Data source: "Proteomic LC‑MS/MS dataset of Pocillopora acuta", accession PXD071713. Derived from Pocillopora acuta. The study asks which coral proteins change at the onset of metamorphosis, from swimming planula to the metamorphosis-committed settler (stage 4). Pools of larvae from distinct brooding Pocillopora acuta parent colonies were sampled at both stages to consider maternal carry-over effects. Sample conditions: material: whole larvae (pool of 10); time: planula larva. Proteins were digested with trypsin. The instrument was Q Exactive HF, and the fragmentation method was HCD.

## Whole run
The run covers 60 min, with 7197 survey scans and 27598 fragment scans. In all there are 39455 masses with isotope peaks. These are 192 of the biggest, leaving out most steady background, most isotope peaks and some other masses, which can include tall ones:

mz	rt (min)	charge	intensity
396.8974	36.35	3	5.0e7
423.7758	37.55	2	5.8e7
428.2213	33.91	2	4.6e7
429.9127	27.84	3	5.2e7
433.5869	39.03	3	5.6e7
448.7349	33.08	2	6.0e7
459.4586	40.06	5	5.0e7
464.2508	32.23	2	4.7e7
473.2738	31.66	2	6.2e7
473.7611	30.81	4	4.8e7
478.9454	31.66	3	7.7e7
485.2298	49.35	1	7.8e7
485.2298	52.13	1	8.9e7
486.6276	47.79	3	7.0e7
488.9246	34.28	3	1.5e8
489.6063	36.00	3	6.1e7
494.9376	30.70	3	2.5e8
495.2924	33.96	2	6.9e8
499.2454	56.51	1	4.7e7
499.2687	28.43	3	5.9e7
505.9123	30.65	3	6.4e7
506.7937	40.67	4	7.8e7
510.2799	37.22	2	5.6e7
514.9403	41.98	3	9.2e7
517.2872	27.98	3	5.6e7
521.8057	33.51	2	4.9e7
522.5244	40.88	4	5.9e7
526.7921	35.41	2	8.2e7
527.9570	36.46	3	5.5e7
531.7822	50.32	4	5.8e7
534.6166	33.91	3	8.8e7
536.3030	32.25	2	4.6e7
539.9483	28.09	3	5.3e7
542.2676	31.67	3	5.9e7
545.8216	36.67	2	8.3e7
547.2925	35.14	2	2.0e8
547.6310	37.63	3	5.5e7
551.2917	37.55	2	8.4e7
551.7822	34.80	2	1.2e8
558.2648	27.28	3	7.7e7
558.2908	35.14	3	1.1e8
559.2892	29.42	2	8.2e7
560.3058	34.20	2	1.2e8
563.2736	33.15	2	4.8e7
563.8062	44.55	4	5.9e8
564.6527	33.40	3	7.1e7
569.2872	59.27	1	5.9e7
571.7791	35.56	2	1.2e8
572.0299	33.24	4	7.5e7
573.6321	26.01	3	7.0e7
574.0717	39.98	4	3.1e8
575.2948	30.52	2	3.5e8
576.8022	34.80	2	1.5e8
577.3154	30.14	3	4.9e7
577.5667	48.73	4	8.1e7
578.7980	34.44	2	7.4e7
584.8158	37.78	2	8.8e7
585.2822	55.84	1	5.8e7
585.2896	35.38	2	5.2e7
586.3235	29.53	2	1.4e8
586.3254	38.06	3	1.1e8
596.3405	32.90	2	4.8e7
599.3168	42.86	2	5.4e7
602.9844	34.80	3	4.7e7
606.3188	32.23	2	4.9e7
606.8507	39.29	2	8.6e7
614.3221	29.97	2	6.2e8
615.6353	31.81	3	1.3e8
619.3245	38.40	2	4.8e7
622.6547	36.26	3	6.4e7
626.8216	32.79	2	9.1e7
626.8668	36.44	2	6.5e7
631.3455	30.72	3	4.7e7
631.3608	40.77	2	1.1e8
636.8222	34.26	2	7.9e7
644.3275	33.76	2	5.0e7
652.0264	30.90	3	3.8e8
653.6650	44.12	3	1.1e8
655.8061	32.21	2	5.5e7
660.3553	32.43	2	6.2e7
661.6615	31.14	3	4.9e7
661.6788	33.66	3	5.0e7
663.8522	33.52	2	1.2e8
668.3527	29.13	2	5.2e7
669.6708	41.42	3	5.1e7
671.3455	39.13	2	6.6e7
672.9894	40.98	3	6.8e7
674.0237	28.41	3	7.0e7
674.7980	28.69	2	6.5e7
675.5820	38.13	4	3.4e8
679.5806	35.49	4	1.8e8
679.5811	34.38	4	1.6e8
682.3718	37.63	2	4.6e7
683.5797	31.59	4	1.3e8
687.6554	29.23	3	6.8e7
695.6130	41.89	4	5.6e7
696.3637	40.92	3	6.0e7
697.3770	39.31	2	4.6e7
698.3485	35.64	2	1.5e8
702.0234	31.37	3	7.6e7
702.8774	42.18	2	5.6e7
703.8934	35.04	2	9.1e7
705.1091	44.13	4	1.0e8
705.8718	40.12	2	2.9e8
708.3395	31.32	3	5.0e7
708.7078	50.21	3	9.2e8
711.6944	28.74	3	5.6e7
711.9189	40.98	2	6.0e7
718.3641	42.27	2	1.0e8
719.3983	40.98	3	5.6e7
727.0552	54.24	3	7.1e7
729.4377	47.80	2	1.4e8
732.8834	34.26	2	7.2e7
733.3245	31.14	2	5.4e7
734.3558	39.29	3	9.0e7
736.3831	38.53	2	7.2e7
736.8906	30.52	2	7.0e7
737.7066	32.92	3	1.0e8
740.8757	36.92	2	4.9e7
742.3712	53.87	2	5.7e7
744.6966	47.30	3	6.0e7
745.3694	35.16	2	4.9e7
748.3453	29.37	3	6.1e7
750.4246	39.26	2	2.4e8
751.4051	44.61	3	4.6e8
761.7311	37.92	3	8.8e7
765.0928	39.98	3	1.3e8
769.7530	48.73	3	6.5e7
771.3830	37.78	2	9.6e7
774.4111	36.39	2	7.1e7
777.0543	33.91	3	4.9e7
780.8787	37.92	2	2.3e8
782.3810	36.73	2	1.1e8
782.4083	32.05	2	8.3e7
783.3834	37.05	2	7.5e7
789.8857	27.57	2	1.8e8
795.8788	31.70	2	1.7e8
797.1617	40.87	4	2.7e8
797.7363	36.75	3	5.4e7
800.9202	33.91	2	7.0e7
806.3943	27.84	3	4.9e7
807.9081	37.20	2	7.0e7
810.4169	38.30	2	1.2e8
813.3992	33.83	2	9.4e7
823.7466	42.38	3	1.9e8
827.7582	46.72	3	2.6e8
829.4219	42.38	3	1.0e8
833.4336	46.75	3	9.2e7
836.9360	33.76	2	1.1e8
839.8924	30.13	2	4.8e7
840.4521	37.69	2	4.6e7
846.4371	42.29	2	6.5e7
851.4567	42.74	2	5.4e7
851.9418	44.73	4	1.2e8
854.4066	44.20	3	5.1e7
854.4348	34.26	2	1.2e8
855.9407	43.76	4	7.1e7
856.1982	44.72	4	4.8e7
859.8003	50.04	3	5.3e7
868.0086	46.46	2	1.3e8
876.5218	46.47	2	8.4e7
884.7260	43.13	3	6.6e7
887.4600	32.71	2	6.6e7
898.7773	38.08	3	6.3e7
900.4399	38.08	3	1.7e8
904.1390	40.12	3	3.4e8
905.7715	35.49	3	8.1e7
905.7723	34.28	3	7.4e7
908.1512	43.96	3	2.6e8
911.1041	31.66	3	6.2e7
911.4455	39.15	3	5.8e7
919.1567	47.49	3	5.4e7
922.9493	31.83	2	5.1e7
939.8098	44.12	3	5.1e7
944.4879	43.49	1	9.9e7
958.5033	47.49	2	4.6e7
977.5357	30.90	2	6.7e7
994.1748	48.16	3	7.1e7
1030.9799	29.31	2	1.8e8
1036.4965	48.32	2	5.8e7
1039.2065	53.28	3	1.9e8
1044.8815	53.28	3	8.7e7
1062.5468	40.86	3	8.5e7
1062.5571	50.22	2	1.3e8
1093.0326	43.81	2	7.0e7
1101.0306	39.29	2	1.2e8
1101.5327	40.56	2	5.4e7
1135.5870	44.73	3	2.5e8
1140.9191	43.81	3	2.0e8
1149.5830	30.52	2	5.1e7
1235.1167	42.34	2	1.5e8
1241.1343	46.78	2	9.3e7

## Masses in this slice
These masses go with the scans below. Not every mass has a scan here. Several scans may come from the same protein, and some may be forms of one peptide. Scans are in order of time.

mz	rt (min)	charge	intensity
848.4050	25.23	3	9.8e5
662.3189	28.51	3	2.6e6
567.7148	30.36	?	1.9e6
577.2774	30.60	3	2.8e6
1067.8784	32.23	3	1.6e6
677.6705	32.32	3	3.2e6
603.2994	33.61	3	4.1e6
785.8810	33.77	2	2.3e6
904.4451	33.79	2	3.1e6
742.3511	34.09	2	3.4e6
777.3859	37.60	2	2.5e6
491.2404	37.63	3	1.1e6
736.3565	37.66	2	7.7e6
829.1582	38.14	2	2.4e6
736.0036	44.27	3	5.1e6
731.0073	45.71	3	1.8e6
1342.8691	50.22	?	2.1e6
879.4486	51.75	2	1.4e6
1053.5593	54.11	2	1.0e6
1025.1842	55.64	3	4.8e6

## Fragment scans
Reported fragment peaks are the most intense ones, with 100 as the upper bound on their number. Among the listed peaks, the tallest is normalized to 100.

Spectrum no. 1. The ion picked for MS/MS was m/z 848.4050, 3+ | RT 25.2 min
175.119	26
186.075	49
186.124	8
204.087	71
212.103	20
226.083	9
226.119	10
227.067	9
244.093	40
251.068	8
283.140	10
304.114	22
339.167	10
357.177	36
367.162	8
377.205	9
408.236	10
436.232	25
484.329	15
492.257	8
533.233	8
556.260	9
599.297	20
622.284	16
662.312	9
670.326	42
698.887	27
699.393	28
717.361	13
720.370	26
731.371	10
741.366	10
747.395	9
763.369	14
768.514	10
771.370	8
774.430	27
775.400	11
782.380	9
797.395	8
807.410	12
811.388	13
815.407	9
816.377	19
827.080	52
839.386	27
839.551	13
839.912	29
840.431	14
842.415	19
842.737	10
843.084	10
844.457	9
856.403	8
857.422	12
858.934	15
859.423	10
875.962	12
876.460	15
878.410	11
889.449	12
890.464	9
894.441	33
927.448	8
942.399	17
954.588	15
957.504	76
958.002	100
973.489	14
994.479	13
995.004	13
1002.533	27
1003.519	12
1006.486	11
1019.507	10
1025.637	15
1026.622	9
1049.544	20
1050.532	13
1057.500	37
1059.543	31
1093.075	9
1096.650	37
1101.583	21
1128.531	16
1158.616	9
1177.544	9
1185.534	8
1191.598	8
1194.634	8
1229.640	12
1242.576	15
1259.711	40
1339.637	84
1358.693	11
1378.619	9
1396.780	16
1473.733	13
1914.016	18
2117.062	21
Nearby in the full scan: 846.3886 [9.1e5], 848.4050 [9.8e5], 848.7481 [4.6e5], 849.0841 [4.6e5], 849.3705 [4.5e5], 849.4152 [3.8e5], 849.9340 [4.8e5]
Assignment: GTGVRPYTGLVGAEDKDGVDM[+15.9949]AYR
Posterior probability: 90%
Other candidates: none
From: Alanine--tRNA ligase (PMEA_00028990, A0AAU9W3E5, Pocillopora meandrina)
Ion assignments:
mz,ion
175.119,y1+ +R
556.260,y4+ +M[+15.9949]AY
942.399,y8+
1185.534,y10+ +DK
856.403,y16++
731.371,b7+
889.449,b9+ +TG
1002.533,b10+ +L
1158.616,b12+ +VG
1229.640,b13+ +A
1358.693,b14+ +E
1473.733,b15+ +D
858.934,b17++ +KD
994.479,b20++ +GVD
492.257,y4-CH4SO+
763.369,y7-CH4SO+
1378.619,y13-CH4SO+
815.407,b8-NH3+
436.232,b9-H2O++
827.080,precursor-CH4SO+++
842.415,precursor-H2O+++
842.737,precursor-NH3+++
Further peaks fit a co-eluting peptide: NALHYAADAGKVPIVR/2 at m/z 847.97, with b6+ 670.326, b7+ 741.366, y11+ 1096.650, y12+ 1259.711

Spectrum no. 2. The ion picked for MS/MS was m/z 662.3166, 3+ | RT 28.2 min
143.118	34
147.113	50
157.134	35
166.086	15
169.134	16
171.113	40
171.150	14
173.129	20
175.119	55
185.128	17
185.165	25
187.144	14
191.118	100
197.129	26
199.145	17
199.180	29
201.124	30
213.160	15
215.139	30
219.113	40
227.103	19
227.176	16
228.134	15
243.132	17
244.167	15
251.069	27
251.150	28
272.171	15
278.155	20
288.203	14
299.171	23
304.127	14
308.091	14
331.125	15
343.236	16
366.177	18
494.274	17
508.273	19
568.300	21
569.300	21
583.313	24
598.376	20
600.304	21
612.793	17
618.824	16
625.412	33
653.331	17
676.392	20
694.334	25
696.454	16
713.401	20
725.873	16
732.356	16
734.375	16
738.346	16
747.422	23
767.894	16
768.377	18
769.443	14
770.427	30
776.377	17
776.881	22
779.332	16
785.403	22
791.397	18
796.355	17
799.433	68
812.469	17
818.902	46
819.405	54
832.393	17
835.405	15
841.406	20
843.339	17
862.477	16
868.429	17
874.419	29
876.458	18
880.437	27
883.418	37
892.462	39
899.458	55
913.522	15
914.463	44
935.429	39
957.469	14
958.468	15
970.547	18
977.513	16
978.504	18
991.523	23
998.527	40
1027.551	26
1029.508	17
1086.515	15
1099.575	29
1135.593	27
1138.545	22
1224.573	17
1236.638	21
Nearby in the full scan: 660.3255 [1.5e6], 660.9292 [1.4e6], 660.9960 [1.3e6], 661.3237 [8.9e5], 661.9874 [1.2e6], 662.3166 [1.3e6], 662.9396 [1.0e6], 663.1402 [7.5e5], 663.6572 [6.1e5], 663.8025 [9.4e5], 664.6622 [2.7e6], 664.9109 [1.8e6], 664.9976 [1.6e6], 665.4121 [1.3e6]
Assignment: AFEGEDVTHVEGDVNPIR via the M+1 peak
Posterior probability: 99%
Other candidates: none
From: Obg-like ATPase 1 (PMEA_00015778, A0AAU9X2T2, Pocillopora meandrina)
Ion assignments:
mz,ion
175.119,y1+ +R
288.203,y2+ +I
598.376,y5+ +VNP
713.401,y6+ +D
770.427,y7+ +G
899.458,y8+ +E
998.527,y9+ +V
1135.593,y10+ +H
568.300,y10++
1236.638,y11+ +T
618.824,y11++
725.873,y13++ +DV
818.902,y15++ +GE
883.418,y16++ +E
219.113,b2+ +AF
874.419,y16-H2O++
191.118,a2+
366.177,int. HVE
819.405,y15++ iso1

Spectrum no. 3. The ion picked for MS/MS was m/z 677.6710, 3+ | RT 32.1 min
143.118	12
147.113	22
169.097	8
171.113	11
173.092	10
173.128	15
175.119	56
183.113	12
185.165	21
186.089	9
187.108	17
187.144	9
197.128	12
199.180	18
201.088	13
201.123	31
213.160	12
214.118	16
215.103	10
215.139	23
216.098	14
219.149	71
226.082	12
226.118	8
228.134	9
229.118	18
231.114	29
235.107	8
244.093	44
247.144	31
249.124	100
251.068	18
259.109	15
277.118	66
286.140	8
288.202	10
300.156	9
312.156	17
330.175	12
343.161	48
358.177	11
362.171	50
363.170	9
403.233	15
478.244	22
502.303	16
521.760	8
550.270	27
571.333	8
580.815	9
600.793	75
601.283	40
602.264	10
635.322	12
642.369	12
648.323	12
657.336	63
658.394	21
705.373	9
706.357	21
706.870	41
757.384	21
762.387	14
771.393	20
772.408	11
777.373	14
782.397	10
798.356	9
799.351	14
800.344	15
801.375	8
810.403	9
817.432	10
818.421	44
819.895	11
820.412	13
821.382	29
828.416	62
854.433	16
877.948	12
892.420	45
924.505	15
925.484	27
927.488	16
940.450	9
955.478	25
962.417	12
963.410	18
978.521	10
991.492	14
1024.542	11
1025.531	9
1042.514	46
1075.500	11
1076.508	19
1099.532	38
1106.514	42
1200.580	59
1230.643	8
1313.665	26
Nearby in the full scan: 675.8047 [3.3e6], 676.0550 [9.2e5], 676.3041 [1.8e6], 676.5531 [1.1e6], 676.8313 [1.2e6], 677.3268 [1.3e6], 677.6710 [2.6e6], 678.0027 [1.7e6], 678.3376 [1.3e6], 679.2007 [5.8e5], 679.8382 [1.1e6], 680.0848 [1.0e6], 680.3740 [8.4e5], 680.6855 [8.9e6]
Assignment: EFVNEVITGSHC[+57.0215]GVVLDR
Posterior probability: 99%
Other candidates: none
From: Alanine--tRNA ligase (PMEA_00028990, A0AAU9W3E5, Pocillopora meandrina)
Ion assignments:
mz,ion
175.119,y1+ +R
403.233,y3+ +LD
502.303,y4+ +V
658.394,y6+ +GV
818.421,y7+ +C[+57.0215]
955.478,y8+ +H
478.244,y8++
1042.514,y9+ +S
521.760,y9++
1099.532,y10+ +G
550.270,y10++
1200.580,y11+ +T
600.793,y11++
1313.665,y12+ +I
657.336,y12++
706.870,y13++ +V
771.393,y14++ +E
828.416,y15++ +N
877.948,y16++ +V
277.118,b2+ +EF
762.387,y14-H2O++
819.895,y15-NH3++
259.109,b2-H2O+
358.177,b3-H2O+
249.124,a2+
185.165,int. VI-CO
187.144,int. IT-CO
197.128,int. IT-H2O
201.123,int. EV-CO
213.160,int. VI
214.118,int. VN
215.139,int. IT
216.098,int. NE-CO
219.149,int. FV-CO
226.082,int. NE-H2O
229.118,int. EV
244.093,int. NE
247.144,int. FV
343.161,int. VNE

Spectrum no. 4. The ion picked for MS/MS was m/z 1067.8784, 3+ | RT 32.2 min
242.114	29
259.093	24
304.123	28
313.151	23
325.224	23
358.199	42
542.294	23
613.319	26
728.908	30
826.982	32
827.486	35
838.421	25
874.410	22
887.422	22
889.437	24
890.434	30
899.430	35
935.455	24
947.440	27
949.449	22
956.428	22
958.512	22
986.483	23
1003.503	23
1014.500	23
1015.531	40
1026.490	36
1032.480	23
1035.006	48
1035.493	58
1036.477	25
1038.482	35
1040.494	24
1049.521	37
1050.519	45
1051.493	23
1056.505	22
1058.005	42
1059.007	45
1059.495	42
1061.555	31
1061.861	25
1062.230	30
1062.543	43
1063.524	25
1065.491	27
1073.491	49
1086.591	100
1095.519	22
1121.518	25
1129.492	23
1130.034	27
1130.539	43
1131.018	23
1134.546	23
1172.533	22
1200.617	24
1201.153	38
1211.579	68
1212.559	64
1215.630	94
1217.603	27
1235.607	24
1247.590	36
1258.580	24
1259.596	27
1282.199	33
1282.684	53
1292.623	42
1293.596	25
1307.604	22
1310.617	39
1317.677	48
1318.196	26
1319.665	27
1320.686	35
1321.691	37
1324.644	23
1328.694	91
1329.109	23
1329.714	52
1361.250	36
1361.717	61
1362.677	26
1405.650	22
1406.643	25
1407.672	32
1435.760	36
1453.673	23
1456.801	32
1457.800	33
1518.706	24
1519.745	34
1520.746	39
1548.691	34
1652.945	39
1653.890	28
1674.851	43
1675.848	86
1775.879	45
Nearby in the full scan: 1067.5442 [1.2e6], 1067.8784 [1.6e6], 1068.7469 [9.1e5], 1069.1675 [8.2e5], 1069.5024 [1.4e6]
Assignment: ASSSFSAYNKEQFTPVKLEGANEQVLVTR via the M+1 peak
Posterior probability: 60%
Other candidates: ASSSFSAYNKEQ[+0.9840]FTPVKLEGANEQVLVTR (confidence 15%); ASSSFSAYN[+0.9840]KEQFTPVKLEGANEQVLVTR (confidence 15%)
From: F-actin-capping protein subunit alpha (PMEA_00024166, A0AAU9XIQ7, Pocillopora meandrina)
Ion assignments, taking the likeliest candidate:
mz,ion
1086.591,y10+
1215.630,y11+ +E
1328.694,y12+ +L
1456.801,y13+ +K
728.908,y13++
1652.945,y15+ +PV
826.982,y15++
1282.199,y22++
1317.677,y23++ +A
1172.533,b11+
1548.691,b14+ +QFT
1058.005,b19++
1307.604,b24++
1049.521,b19-NH3++
1061.555,precursor-H2O+++
1061.861,precursor-NH3+++
325.224,int. PVK
827.486,y15++ iso1
1457.800,y13+ iso1

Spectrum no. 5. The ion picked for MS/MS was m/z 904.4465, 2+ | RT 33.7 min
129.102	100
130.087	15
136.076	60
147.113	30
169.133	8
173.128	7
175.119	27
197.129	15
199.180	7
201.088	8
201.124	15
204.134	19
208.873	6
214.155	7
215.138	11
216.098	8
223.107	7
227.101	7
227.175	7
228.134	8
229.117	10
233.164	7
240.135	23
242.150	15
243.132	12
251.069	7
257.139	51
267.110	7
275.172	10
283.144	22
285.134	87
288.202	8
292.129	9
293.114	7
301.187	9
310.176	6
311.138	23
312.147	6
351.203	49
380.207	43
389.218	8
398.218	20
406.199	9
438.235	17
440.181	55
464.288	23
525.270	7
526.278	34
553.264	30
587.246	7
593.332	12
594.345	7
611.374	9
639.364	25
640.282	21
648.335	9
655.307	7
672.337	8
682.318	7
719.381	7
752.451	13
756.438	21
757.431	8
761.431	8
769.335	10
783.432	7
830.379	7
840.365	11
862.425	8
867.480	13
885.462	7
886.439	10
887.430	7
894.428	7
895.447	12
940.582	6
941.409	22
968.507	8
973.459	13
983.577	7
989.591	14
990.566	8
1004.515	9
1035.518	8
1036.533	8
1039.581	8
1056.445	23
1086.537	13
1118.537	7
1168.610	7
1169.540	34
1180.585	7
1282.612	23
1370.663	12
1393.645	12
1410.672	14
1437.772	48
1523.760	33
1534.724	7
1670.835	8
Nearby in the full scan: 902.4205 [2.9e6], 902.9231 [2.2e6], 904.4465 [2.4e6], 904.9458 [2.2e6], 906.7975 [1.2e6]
Assignment: HFLQIIDTAESDYQK
Posterior probability: 99%
Other candidates: none
From: F-actin-capping protein subunit alpha (PMEA_00024166, A0AAU9XIQ7, Pocillopora meandrina)
Ion assignments:
mz,ion
147.113,y1+ +K
275.172,y2+ +Q
438.235,y3+ +Y
553.264,y4+ +D
640.282,y5+ +S
769.335,y6+ +E
840.365,y7+ +A
941.409,y8+ +T
1056.445,y9+ +D
1169.540,y10+ +I
1282.612,y11+ +I
1410.672,y12+ +Q
1523.760,y13+ +L
1670.835,y14+ +F
285.134,b2+ +HF
398.218,b3+ +L
526.278,b4+ +Q
639.364,b5+ +I
752.451,b6+ +I
867.480,b7+ +D
968.507,b8+ +T
1168.610,b10+ +AE
1370.663,b12+ +SD
129.102,y1-H2O+
130.087,y1-NH3+
1393.645,y12-NH3+
380.207,b3-H2O+
257.139,a2+
895.447,precursor-H2O++
199.180,int. II-CO
201.088,int. AE
201.124,int. ID-CO
214.155,int. LQ-CO
227.175,int. II
229.117,int. ID
242.150,int. LQ
292.129,int. YQ
389.218,int. FLQ
136.076,immonium Y

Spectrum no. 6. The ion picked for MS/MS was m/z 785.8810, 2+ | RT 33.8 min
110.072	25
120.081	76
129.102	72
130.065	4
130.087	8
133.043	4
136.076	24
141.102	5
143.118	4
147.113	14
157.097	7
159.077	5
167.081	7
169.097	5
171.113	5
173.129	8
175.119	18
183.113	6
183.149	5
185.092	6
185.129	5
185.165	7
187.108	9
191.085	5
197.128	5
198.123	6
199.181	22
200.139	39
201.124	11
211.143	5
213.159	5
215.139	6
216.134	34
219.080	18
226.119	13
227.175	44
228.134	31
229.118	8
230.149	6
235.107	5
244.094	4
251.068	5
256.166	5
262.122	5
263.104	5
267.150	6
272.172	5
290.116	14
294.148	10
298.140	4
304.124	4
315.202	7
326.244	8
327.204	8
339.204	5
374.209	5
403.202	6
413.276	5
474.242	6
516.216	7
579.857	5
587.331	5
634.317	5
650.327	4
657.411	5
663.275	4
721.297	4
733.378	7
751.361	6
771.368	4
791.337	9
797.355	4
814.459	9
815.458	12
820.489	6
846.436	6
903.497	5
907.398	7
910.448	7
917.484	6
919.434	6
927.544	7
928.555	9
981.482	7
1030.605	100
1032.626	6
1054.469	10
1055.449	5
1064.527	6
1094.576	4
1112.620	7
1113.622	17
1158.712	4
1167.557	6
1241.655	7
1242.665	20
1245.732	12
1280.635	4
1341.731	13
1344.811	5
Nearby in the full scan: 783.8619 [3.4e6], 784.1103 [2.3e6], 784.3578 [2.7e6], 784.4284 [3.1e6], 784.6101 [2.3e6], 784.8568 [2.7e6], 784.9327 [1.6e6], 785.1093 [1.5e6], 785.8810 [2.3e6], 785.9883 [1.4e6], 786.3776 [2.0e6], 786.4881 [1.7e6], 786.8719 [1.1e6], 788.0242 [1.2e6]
Assignment: M[+15.9949]AALLFSVDEENSK via the M+1 peak
Posterior probability: 85%
Other candidates: none
From: Alanine--tRNA ligase (PMEA_00028990, A0AAU9W3E5, Pocillopora meandrina)
Ion assignments:
mz,ion
147.113,y1+ +K
721.297,y6+
907.398,y8+ +SV
1054.469,y9+ +F
1167.557,y10+ +L
1280.635,y11+ +L
219.080,b2+ +M[+15.9949]A
290.116,b3+ +A
403.202,b4+ +L
129.102,y1-H2O+
130.087,y1-NH3+
216.134,y2-H2O+
226.119,b3-CH4SO+
339.204,b4-CH4SO+
191.085,a2+
262.122,a3+
120.081,immonium F

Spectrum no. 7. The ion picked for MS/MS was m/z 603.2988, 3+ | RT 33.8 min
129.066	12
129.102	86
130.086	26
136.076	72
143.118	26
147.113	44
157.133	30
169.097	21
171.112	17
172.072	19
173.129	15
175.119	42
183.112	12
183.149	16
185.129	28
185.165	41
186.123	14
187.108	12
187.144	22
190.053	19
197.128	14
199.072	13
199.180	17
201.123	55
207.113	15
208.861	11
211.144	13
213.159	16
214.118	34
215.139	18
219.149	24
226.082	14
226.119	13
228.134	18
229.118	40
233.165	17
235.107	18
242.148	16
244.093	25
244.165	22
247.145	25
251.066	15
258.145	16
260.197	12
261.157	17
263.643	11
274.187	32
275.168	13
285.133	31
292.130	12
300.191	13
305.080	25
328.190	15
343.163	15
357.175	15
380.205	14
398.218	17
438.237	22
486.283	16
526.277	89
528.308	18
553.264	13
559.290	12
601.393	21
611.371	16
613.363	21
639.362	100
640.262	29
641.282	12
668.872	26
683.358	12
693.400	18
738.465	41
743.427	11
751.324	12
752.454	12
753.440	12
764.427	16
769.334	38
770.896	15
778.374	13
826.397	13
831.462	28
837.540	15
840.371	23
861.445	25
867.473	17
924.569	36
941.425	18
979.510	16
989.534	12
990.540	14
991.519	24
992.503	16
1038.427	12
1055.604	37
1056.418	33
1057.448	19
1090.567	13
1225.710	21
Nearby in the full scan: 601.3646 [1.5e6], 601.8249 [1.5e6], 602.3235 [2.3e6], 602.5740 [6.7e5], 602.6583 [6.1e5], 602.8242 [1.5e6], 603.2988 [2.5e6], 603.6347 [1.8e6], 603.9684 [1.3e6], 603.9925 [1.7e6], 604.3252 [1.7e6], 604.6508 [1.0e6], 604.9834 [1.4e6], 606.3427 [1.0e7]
Same neutral mass as scan 5, in a different charge state and at about the same time. The peaks in common include that scan's b7+, y1+, y2+, y3+, y4+, y6+, y7+ and y8+.
Assignment: HFLQIIDTAESDYQK
Posterior probability: 99%
Other candidates: none
From: F-actin-capping protein subunit alpha (PMEA_00024166, A0AAU9XIQ7, Pocillopora meandrina)
Ion assignments:
mz,ion
147.113,y1+ +K
275.168,y2+ +Q
438.237,y3+ +Y
553.264,y4+ +D
769.334,y6+ +ES
840.371,y7+ +A
941.425,y8+ +T
285.133,b2+ +HF
398.218,b3+ +L
526.277,b4+ +Q
263.643,b4++
639.362,b5+ +I
752.454,b6+ +I
867.473,b7+ +D
129.102,y1-H2O+
130.086,y1-NH3+
258.145,y2-NH3+
751.324,y6-H2O+
1038.427,y9-H2O+
380.205,b3-H2O+
136.076,immonium Y
Further peaks fit a co-eluting peptide: VNENQGLMSVHTLLVR/3 at m/z 603.99, with y1+ 175.119, b2+ 214.118, y2+ 274.187, b3+ 343.163, y6+ 738.465, y8+ 924.569, y9+ 1055.604, y11+ 1225.710

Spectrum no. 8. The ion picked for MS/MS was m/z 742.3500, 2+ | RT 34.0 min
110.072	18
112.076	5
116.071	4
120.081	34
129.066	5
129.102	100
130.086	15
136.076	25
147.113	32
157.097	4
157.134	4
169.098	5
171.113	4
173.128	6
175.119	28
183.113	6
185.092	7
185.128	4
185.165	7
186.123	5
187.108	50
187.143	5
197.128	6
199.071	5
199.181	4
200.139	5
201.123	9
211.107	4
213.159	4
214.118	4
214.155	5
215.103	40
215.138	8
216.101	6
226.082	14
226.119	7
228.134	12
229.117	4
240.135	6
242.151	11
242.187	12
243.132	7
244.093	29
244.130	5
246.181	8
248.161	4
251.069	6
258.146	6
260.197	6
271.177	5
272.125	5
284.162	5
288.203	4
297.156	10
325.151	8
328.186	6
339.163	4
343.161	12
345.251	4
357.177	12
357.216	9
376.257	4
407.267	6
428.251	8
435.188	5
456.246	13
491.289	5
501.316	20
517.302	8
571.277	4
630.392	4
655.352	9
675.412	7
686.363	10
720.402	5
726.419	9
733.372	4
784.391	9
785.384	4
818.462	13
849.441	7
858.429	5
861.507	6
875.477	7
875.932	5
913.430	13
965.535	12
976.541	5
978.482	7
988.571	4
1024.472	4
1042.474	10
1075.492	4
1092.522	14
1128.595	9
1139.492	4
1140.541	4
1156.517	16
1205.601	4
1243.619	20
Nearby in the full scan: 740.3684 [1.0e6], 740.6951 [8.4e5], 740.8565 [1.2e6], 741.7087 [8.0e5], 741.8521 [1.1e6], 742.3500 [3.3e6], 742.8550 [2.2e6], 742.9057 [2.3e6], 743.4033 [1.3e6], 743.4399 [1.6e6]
Assignment: DVINEEETM[+15.9949]FLK
Posterior probability: 99%
Other candidates: none
From: Alanine--tRNA ligase (PMEA_00028990, A0AAU9W3E5, Pocillopora meandrina)
Ion assignments:
mz,ion
147.113,y1+ +K
260.197,y2+ +L
407.267,y3+ +F
655.352,y5+ +TM[+15.9949]
784.391,y6+ +E
913.430,y7+ +E
1042.474,y8+ +E
1156.517,y9+ +N
215.103,b2+ +DV
328.186,b3+ +I
571.277,b5+ +NE
129.102,y1-H2O+
130.086,y1-NH3+
978.482,y8-CH4SO+
1024.472,y8-H2O+
1092.522,y9-CH4SO+
1139.492,y9-NH3+
1205.601,y10-CH4SO+
187.108,a2+
339.163,int. INE-H2O
357.177,int. INE
456.246,int. VINE
120.081,immonium F
Further peaks fit a co-eluting peptide: LKDYFSTIGDVVK/2 at m/z 742.90, with b2+ 242.187, y2+ 246.181, y3+ 345.251, b3+ 357.216, y8+ 818.462, y9+ 965.535, y10+ 1128.595, y11+ 1243.619

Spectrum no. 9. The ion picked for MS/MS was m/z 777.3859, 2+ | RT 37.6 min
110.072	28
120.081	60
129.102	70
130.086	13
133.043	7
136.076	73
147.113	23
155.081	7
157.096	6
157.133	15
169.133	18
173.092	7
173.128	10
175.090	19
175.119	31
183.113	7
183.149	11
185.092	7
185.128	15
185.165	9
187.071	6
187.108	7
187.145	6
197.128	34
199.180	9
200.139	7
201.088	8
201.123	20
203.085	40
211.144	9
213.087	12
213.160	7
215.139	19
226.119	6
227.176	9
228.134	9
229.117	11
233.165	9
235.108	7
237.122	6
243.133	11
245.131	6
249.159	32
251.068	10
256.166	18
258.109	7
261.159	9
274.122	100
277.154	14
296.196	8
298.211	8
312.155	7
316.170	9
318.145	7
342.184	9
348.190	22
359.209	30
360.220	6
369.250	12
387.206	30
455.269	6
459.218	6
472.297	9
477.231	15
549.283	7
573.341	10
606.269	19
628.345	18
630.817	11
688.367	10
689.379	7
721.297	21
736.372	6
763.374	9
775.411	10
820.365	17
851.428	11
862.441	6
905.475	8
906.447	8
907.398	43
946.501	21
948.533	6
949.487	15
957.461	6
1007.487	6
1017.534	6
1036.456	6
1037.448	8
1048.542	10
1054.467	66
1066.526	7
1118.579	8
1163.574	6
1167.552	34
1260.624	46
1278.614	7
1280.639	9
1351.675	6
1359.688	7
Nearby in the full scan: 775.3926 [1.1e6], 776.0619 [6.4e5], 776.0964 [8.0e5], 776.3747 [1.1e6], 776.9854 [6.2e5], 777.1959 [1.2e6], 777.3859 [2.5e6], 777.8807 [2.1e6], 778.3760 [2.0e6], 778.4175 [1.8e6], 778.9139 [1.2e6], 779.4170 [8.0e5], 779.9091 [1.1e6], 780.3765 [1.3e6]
Assignment: MAALLFSVDEENSK
Posterior probability: 90%
Other candidates: none
From: Alanine--tRNA ligase (PMEA_00028990, A0AAU9W3E5, Pocillopora meandrina)
Ion assignments:
mz,ion
147.113,y1+ +K
348.190,y3+ +NS
477.231,y4+ +E
606.269,y5+ +E
721.297,y6+ +D
820.365,y7+ +V
907.398,y8+ +S
1054.467,y9+ +F
1167.552,y10+ +L
1280.639,y11+ +L
1351.675,y12+ +A
203.085,b2+ +MA
274.122,b3+ +A
387.206,b4+ +L
129.102,y1-H2O+
130.086,y1-NH3+
459.218,y4-H2O+
1036.456,y9-H2O+
1037.448,y9-NH3+
175.090,a2+
359.209,a4+
256.166,int. AAL
298.211,int. ALL
369.250,int. AALL
120.081,immonium F

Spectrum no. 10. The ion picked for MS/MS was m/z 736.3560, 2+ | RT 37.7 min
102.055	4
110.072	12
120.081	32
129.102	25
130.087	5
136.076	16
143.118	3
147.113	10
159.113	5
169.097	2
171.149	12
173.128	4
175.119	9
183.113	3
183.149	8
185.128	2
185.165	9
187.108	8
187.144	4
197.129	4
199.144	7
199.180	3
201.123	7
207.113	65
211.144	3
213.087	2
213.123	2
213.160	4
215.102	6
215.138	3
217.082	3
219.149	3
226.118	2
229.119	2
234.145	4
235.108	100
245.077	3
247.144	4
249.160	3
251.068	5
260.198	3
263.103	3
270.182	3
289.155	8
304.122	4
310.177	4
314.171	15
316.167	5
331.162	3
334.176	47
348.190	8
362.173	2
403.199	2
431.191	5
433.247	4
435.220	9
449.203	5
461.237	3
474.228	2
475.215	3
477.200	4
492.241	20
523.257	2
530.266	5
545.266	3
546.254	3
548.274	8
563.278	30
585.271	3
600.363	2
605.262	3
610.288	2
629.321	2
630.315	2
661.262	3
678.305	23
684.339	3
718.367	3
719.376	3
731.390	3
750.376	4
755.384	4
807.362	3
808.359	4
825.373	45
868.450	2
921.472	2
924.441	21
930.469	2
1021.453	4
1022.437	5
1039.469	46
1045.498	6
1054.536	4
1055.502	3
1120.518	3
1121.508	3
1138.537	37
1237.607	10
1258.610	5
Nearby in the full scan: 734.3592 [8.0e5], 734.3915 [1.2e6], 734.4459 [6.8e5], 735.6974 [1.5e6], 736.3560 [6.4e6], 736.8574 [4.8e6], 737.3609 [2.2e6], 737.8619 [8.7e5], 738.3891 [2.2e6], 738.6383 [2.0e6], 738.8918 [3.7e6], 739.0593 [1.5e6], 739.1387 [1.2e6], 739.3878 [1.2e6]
Assignment: SFVVDVFDAGSNSK
Posterior probability: 99%
Other candidates: none
From: Alanine--tRNA ligase (PMEA_00028990, A0AAU9W3E5, Pocillopora meandrina)
Ion assignments:
mz,ion
147.113,y1+ +K
234.145,y2+ +S
348.190,y3+ +N
435.220,y4+ +S
492.241,y5+ +G
563.278,y6+ +A
678.305,y7+ +D
825.373,y8+ +F
924.441,y9+ +V
1039.469,y10+ +D
1138.537,y11+ +V
1237.607,y12+ +V
235.108,b2+ +SF
334.176,b3+ +V
433.247,b4+ +V
548.274,b5+ +D
129.102,y1-H2O+
130.087,y1-NH3+
331.162,y3-NH3+
474.228,y5-H2O+
475.215,y5-NH3+
545.266,y6-H2O+
546.254,y6-NH3+
807.362,y8-H2O+
1021.453,y10-H2O+
1022.437,y10-NH3+
1120.518,y11-H2O+
1121.508,y11-NH3+
316.167,b3-H2O+
530.266,b5-H2O+
207.113,a2+
171.149,int. VV-CO
187.108,int. VD-CO
199.144,int. VV
215.102,int. VD
219.149,int. FV-CO
247.144,int. FV
263.103,int. FD
314.171,int. VVD
362.173,int. DVF
461.237,int. FVVD
477.200,int. DVFD
120.081,immonium F

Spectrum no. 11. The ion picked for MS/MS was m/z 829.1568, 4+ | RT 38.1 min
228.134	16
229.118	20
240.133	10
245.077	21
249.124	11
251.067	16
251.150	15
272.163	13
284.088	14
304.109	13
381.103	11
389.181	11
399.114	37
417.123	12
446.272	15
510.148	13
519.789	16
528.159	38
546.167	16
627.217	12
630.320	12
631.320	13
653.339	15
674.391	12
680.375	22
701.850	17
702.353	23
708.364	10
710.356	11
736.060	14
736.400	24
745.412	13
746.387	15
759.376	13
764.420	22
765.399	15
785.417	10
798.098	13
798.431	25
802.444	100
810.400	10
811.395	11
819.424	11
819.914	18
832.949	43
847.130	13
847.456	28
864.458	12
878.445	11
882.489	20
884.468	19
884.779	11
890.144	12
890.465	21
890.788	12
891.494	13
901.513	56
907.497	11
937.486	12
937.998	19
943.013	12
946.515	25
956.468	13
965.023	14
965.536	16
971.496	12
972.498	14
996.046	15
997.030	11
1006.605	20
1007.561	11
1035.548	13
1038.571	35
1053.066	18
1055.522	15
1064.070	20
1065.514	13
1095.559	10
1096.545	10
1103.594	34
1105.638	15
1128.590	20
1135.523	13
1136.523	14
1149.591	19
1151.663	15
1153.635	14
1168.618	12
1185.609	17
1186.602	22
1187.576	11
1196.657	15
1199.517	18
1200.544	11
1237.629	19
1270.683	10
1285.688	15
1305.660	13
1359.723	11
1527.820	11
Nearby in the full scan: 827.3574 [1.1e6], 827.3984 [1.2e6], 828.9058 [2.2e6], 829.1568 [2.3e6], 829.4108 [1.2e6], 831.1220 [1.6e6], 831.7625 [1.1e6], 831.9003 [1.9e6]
Assignment: EGDDEVEFSVTNVQVHGGYVLHVGAVEGTLR via the M+1 peak
Posterior probability: 98%
Other candidates: none
From: Alanine--tRNA ligase (PMEA_00028990, A0AAU9W3E5, Pocillopora meandrina)
Ion assignments:
mz,ion
446.272,y4+
674.391,y6+ +VE
745.412,y7+ +A
802.444,y8+ +G
901.513,y9+ +V
1038.571,y10+ +H
519.789,y10++
1151.663,y11+ +L
1527.820,y15+
764.420,y15++
832.949,y16++ +H
882.489,y17++ +V
946.515,y18++ +Q
996.046,y19++ +V
1053.066,y20++ +N
1103.594,y21++ +T
736.060,y21+++
1196.657,y23++ +SV
798.098,y23+++
847.130,y24+++ +F
890.144,y25+++ +E
417.123,b4+
546.167,b5+ +E
956.468,b27+++
785.417,y8-NH3+
884.468,y9-NH3+
937.998,y18-NH3++
284.088,b3-H2O+
399.114,b4-H2O+
528.159,b5-H2O+
627.217,b6-H2O+
228.134,int. VQ
229.118,int. EV
245.077,int. DE
251.150,int. LH
272.163,int. GTL
736.400,y21+++ iso1
798.431,y23+++ iso1

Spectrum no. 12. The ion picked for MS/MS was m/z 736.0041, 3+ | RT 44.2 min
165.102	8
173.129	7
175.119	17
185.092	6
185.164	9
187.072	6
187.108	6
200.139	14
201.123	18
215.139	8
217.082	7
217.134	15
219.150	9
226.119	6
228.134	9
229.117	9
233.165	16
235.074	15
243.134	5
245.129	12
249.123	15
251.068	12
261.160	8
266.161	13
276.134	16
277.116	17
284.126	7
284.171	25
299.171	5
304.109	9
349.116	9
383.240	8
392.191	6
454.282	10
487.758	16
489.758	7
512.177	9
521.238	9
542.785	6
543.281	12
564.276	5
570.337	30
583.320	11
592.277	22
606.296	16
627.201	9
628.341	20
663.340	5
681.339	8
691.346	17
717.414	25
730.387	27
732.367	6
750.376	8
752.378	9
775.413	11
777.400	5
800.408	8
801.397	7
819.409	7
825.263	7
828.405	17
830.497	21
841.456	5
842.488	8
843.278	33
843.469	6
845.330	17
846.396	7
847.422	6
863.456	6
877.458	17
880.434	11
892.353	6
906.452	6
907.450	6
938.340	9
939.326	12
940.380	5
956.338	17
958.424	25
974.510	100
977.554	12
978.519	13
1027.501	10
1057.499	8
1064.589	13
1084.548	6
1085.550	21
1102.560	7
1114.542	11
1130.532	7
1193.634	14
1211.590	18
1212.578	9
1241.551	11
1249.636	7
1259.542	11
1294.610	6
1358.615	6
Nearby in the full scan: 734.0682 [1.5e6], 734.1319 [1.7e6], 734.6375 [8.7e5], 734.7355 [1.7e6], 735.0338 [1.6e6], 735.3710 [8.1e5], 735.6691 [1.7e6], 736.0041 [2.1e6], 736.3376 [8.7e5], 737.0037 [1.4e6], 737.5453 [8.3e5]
Assignment: M[+15.9949]SNYDTDLFQPFFEAVHK via the M+1 peak
Posterior probability: 99%
Other candidates: none
From: Alanine--tRNA ligase (PMEA_00028990, A0AAU9W3E5, Pocillopora meandrina)
Ion assignments:
mz,ion
284.171,y2+ +HK
383.240,y3+ +V
454.282,y4+ +A
583.320,y5+ +E
730.387,y6+ +F
877.458,y7+ +F
974.510,y8+ +P
487.758,y8++
1102.560,y9+ +Q
1249.636,y10+ +F
847.422,y14++
235.074,b2+ +M[+15.9949]S
349.116,b3+ +N
512.177,b4+ +Y
627.201,b5+ +D
843.278,b7+ +TD
266.161,y2-H2O+
1084.548,y9-H2O+
1085.550,y9-NH3+
542.785,y9-H2O++
543.281,y9-NH3++
825.263,b7-H2O+
939.326,b8-NH3+
521.238,int. PFFE
592.277,int. PFFEA
691.346,int. PFFEAV

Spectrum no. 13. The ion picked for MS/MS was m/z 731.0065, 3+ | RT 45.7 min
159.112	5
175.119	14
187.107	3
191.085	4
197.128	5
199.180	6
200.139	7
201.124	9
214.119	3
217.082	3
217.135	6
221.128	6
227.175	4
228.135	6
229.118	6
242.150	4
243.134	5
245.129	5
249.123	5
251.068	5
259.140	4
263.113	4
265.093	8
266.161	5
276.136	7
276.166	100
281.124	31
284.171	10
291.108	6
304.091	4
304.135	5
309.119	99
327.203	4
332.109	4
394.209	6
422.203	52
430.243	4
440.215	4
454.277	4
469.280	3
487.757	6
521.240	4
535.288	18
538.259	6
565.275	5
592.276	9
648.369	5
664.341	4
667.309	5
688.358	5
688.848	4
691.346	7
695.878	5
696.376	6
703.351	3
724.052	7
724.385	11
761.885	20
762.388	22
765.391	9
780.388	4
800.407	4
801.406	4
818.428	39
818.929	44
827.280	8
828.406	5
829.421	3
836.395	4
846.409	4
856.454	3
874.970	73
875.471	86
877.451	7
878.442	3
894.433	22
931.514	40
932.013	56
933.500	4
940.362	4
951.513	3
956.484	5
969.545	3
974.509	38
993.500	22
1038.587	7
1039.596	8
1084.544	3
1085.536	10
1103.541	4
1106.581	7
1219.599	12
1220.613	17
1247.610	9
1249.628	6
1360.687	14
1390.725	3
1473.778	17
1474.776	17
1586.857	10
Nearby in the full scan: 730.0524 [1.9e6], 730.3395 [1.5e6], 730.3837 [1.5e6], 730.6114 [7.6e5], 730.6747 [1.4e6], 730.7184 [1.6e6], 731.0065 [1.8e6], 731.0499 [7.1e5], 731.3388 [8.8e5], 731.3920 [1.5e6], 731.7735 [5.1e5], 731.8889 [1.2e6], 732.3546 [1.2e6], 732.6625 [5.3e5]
Assignment: MSNYDTDLFQPFFEAVHK via the M+2 peak
Posterior probability: 75%
Other candidates: none
From: Alanine--tRNA ligase (PMEA_00028990, A0AAU9W3E5, Pocillopora meandrina), if the peptide is right
Ion assignments:
mz,ion
284.171,y2+ +HK
454.277,y4+ +AV
877.451,y7+ +FFE
974.509,y8+ +P
487.757,y8++
1249.628,y10+ +FQ
827.280,b7+
940.362,b8+ +L
266.161,y2-H2O+
956.484,y8-H2O+
1084.544,y9-H2O+
1085.536,y9-NH3+
191.085,a2+

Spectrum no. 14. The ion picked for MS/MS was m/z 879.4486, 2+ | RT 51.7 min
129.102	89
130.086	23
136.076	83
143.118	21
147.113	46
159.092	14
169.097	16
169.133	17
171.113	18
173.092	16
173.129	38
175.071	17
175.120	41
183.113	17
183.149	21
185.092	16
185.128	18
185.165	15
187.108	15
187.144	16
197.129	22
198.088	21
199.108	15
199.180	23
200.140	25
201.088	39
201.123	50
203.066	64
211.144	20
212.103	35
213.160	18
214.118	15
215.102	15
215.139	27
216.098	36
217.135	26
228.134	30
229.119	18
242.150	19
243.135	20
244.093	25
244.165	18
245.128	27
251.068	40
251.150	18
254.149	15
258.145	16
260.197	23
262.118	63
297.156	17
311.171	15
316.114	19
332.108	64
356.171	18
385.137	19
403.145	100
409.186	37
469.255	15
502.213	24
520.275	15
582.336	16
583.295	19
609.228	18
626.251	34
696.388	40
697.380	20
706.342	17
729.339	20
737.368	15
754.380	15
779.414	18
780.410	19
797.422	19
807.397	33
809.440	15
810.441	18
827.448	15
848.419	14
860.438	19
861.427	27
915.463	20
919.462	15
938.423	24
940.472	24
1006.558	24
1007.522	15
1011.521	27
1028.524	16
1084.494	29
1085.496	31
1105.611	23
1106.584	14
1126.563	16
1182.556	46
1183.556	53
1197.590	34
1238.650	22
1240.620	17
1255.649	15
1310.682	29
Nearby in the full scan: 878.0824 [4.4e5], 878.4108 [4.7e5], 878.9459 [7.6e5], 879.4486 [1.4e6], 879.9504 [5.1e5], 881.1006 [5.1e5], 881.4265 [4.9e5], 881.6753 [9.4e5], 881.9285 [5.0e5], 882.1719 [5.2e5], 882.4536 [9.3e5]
Assignment: no peptide assigned

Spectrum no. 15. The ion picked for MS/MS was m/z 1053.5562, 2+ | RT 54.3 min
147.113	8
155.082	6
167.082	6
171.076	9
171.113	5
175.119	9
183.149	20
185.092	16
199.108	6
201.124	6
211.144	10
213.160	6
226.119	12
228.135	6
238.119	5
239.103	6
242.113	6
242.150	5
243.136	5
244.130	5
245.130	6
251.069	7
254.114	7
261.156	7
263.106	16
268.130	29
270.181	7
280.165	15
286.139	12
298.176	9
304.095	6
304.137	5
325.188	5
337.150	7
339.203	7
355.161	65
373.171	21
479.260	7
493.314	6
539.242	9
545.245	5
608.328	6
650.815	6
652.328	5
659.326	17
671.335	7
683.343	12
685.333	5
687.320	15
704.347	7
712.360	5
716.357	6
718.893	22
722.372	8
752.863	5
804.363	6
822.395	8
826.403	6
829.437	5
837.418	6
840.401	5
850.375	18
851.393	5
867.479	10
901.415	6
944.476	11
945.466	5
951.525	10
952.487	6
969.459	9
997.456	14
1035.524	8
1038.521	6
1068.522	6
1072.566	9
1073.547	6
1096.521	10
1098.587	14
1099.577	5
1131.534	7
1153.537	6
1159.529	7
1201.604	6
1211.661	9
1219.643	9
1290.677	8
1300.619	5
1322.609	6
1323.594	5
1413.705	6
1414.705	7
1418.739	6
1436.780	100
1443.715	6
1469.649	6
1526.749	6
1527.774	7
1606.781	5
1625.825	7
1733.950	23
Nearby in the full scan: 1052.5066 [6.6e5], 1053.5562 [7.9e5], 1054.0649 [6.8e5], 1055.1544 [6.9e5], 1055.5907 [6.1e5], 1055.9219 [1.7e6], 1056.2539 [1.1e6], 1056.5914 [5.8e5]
Assignment: [+42.0106]-AATSPSIPQLFTELDKFAK
Posterior probability: 99%
Other candidates: none
From: Signal recognition particle subunit SRP72 (pdam_00012882, A0A3M6UYS0, Pocillopora damicornis)
Ion assignments:
mz,ion
147.113,y1+ +K
493.314,y4+ +KFA
1098.587,y9+
1211.661,y10+ +L
1436.780,y12+ +PQ
718.893,y12++
1733.950,y15+ +PSI
867.479,y15++
185.092,b2+ +[+42.0106]-AA
286.139,b3+ +T
373.171,b4+ +S
201.124,y2-NH3+
167.082,b2-H2O+
268.130,b3-H2O+
355.161,b4-H2O+
539.242,b6-H2O+
652.328,b7-H2O+
280.165,int. PSI-H2O
298.176,int. PSI
339.203,int. IPQ
716.357,int. PQLFTE

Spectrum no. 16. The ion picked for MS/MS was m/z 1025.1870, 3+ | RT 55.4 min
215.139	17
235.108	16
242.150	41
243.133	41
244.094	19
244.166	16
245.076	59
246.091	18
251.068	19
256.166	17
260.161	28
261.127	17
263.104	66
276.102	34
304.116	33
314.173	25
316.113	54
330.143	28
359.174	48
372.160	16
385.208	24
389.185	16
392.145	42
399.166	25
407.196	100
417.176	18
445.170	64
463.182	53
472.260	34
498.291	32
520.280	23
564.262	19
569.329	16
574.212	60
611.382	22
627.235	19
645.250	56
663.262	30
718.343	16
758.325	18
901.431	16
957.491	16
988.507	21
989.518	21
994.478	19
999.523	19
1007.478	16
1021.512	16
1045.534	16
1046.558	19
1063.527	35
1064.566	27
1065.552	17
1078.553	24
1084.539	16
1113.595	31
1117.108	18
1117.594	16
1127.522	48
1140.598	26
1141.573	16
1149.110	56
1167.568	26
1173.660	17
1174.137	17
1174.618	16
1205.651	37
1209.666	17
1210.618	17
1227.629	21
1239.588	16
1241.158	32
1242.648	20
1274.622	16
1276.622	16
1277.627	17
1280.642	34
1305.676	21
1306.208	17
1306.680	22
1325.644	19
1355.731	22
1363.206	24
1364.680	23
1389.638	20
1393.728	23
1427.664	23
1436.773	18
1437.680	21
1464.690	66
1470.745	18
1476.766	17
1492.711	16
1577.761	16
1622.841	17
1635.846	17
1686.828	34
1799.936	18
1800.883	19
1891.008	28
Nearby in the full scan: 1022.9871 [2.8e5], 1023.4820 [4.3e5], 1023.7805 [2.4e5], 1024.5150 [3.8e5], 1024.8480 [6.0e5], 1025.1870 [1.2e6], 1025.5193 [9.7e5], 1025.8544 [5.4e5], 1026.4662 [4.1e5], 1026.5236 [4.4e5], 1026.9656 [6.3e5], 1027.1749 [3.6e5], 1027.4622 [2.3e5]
Assignment: unidentified

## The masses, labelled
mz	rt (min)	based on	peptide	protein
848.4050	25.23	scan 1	GTGVRPYTGLVGAEDKDGVDM[+15.9949]AYR	Alanine--tRNA ligase (A0AAU9W3E5)
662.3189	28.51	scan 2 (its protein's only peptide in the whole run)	AFEGEDVTHVEGDVNPIR via the M+1 peak	Obg-like ATPase 1 (A0AAU9X2T2) (rests on one peptide)
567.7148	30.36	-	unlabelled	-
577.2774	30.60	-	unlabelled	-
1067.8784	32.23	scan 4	ASSSFSAYNKEQFTPVKLEGANEQVLVTR via the M+1 peak (uncertain)	F-actin-capping protein subunit alpha (A0AAU9XIQ7)
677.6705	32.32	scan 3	EFVNEVITGSHC[+57.0215]GVVLDR	Alanine--tRNA ligase (A0AAU9W3E5)
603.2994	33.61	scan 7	HFLQIIDTAESDYQK	F-actin-capping protein subunit alpha (A0AAU9XIQ7)
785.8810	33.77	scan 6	M[+15.9949]AALLFSVDEENSK via the M+1 peak	Alanine--tRNA ligase (A0AAU9W3E5)
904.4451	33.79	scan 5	HFLQIIDTAESDYQK	F-actin-capping protein subunit alpha (A0AAU9XIQ7)
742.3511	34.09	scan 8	DVINEEETM[+15.9949]FLK	Alanine--tRNA ligase (A0AAU9W3E5)
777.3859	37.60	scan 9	MAALLFSVDEENSK	Alanine--tRNA ligase (A0AAU9W3E5)
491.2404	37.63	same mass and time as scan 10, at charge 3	SFVVDVFDAGSNSK	Alanine--tRNA ligase (A0AAU9W3E5)
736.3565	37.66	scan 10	SFVVDVFDAGSNSK	Alanine--tRNA ligase (A0AAU9W3E5)
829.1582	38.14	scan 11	EGDDEVEFSVTNVQVHGGYVLHVGAVEGTLR via the M+1 peak	Alanine--tRNA ligase (A0AAU9W3E5)
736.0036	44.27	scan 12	M[+15.9949]SNYDTDLFQPFFEAVHK via the M+1 peak	Alanine--tRNA ligase (A0AAU9W3E5)
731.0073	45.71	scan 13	MSNYDTDLFQPFFEAVHK via the M+2 peak (uncertain)	Alanine--tRNA ligase (A0AAU9W3E5), if the peptide is right
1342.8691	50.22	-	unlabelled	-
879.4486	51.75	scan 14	unlabelled	-
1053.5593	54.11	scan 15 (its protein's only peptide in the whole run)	[+42.0106]-AATSPSIPQLFTELDKFAK	Signal recognition particle subunit SRP72 (A0A3M6UYS0) (rests on one peptide)
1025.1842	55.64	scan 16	unlabelled	-

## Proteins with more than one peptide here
- Scans 1, 3, 6, 8, 9, 10, 11 and 12: 7 peptides of Alanine--tRNA ligase (PMEA_00028990, A0AAU9W3E5, Pocillopora meandrina). These scans cover residues 288-329, 406-417, 547-564, 584-614, 908-921 and 937-950 of its 1015 residues. Scan 13 may belong here too.
- Scans 4, 5 and 7: 2 peptides of F-actin-capping protein subunit alpha (PMEA_00024166, A0AAU9XIQ7, Pocillopora meandrina). These scans cover residues 50-78 and 229-243 of its 288 residues.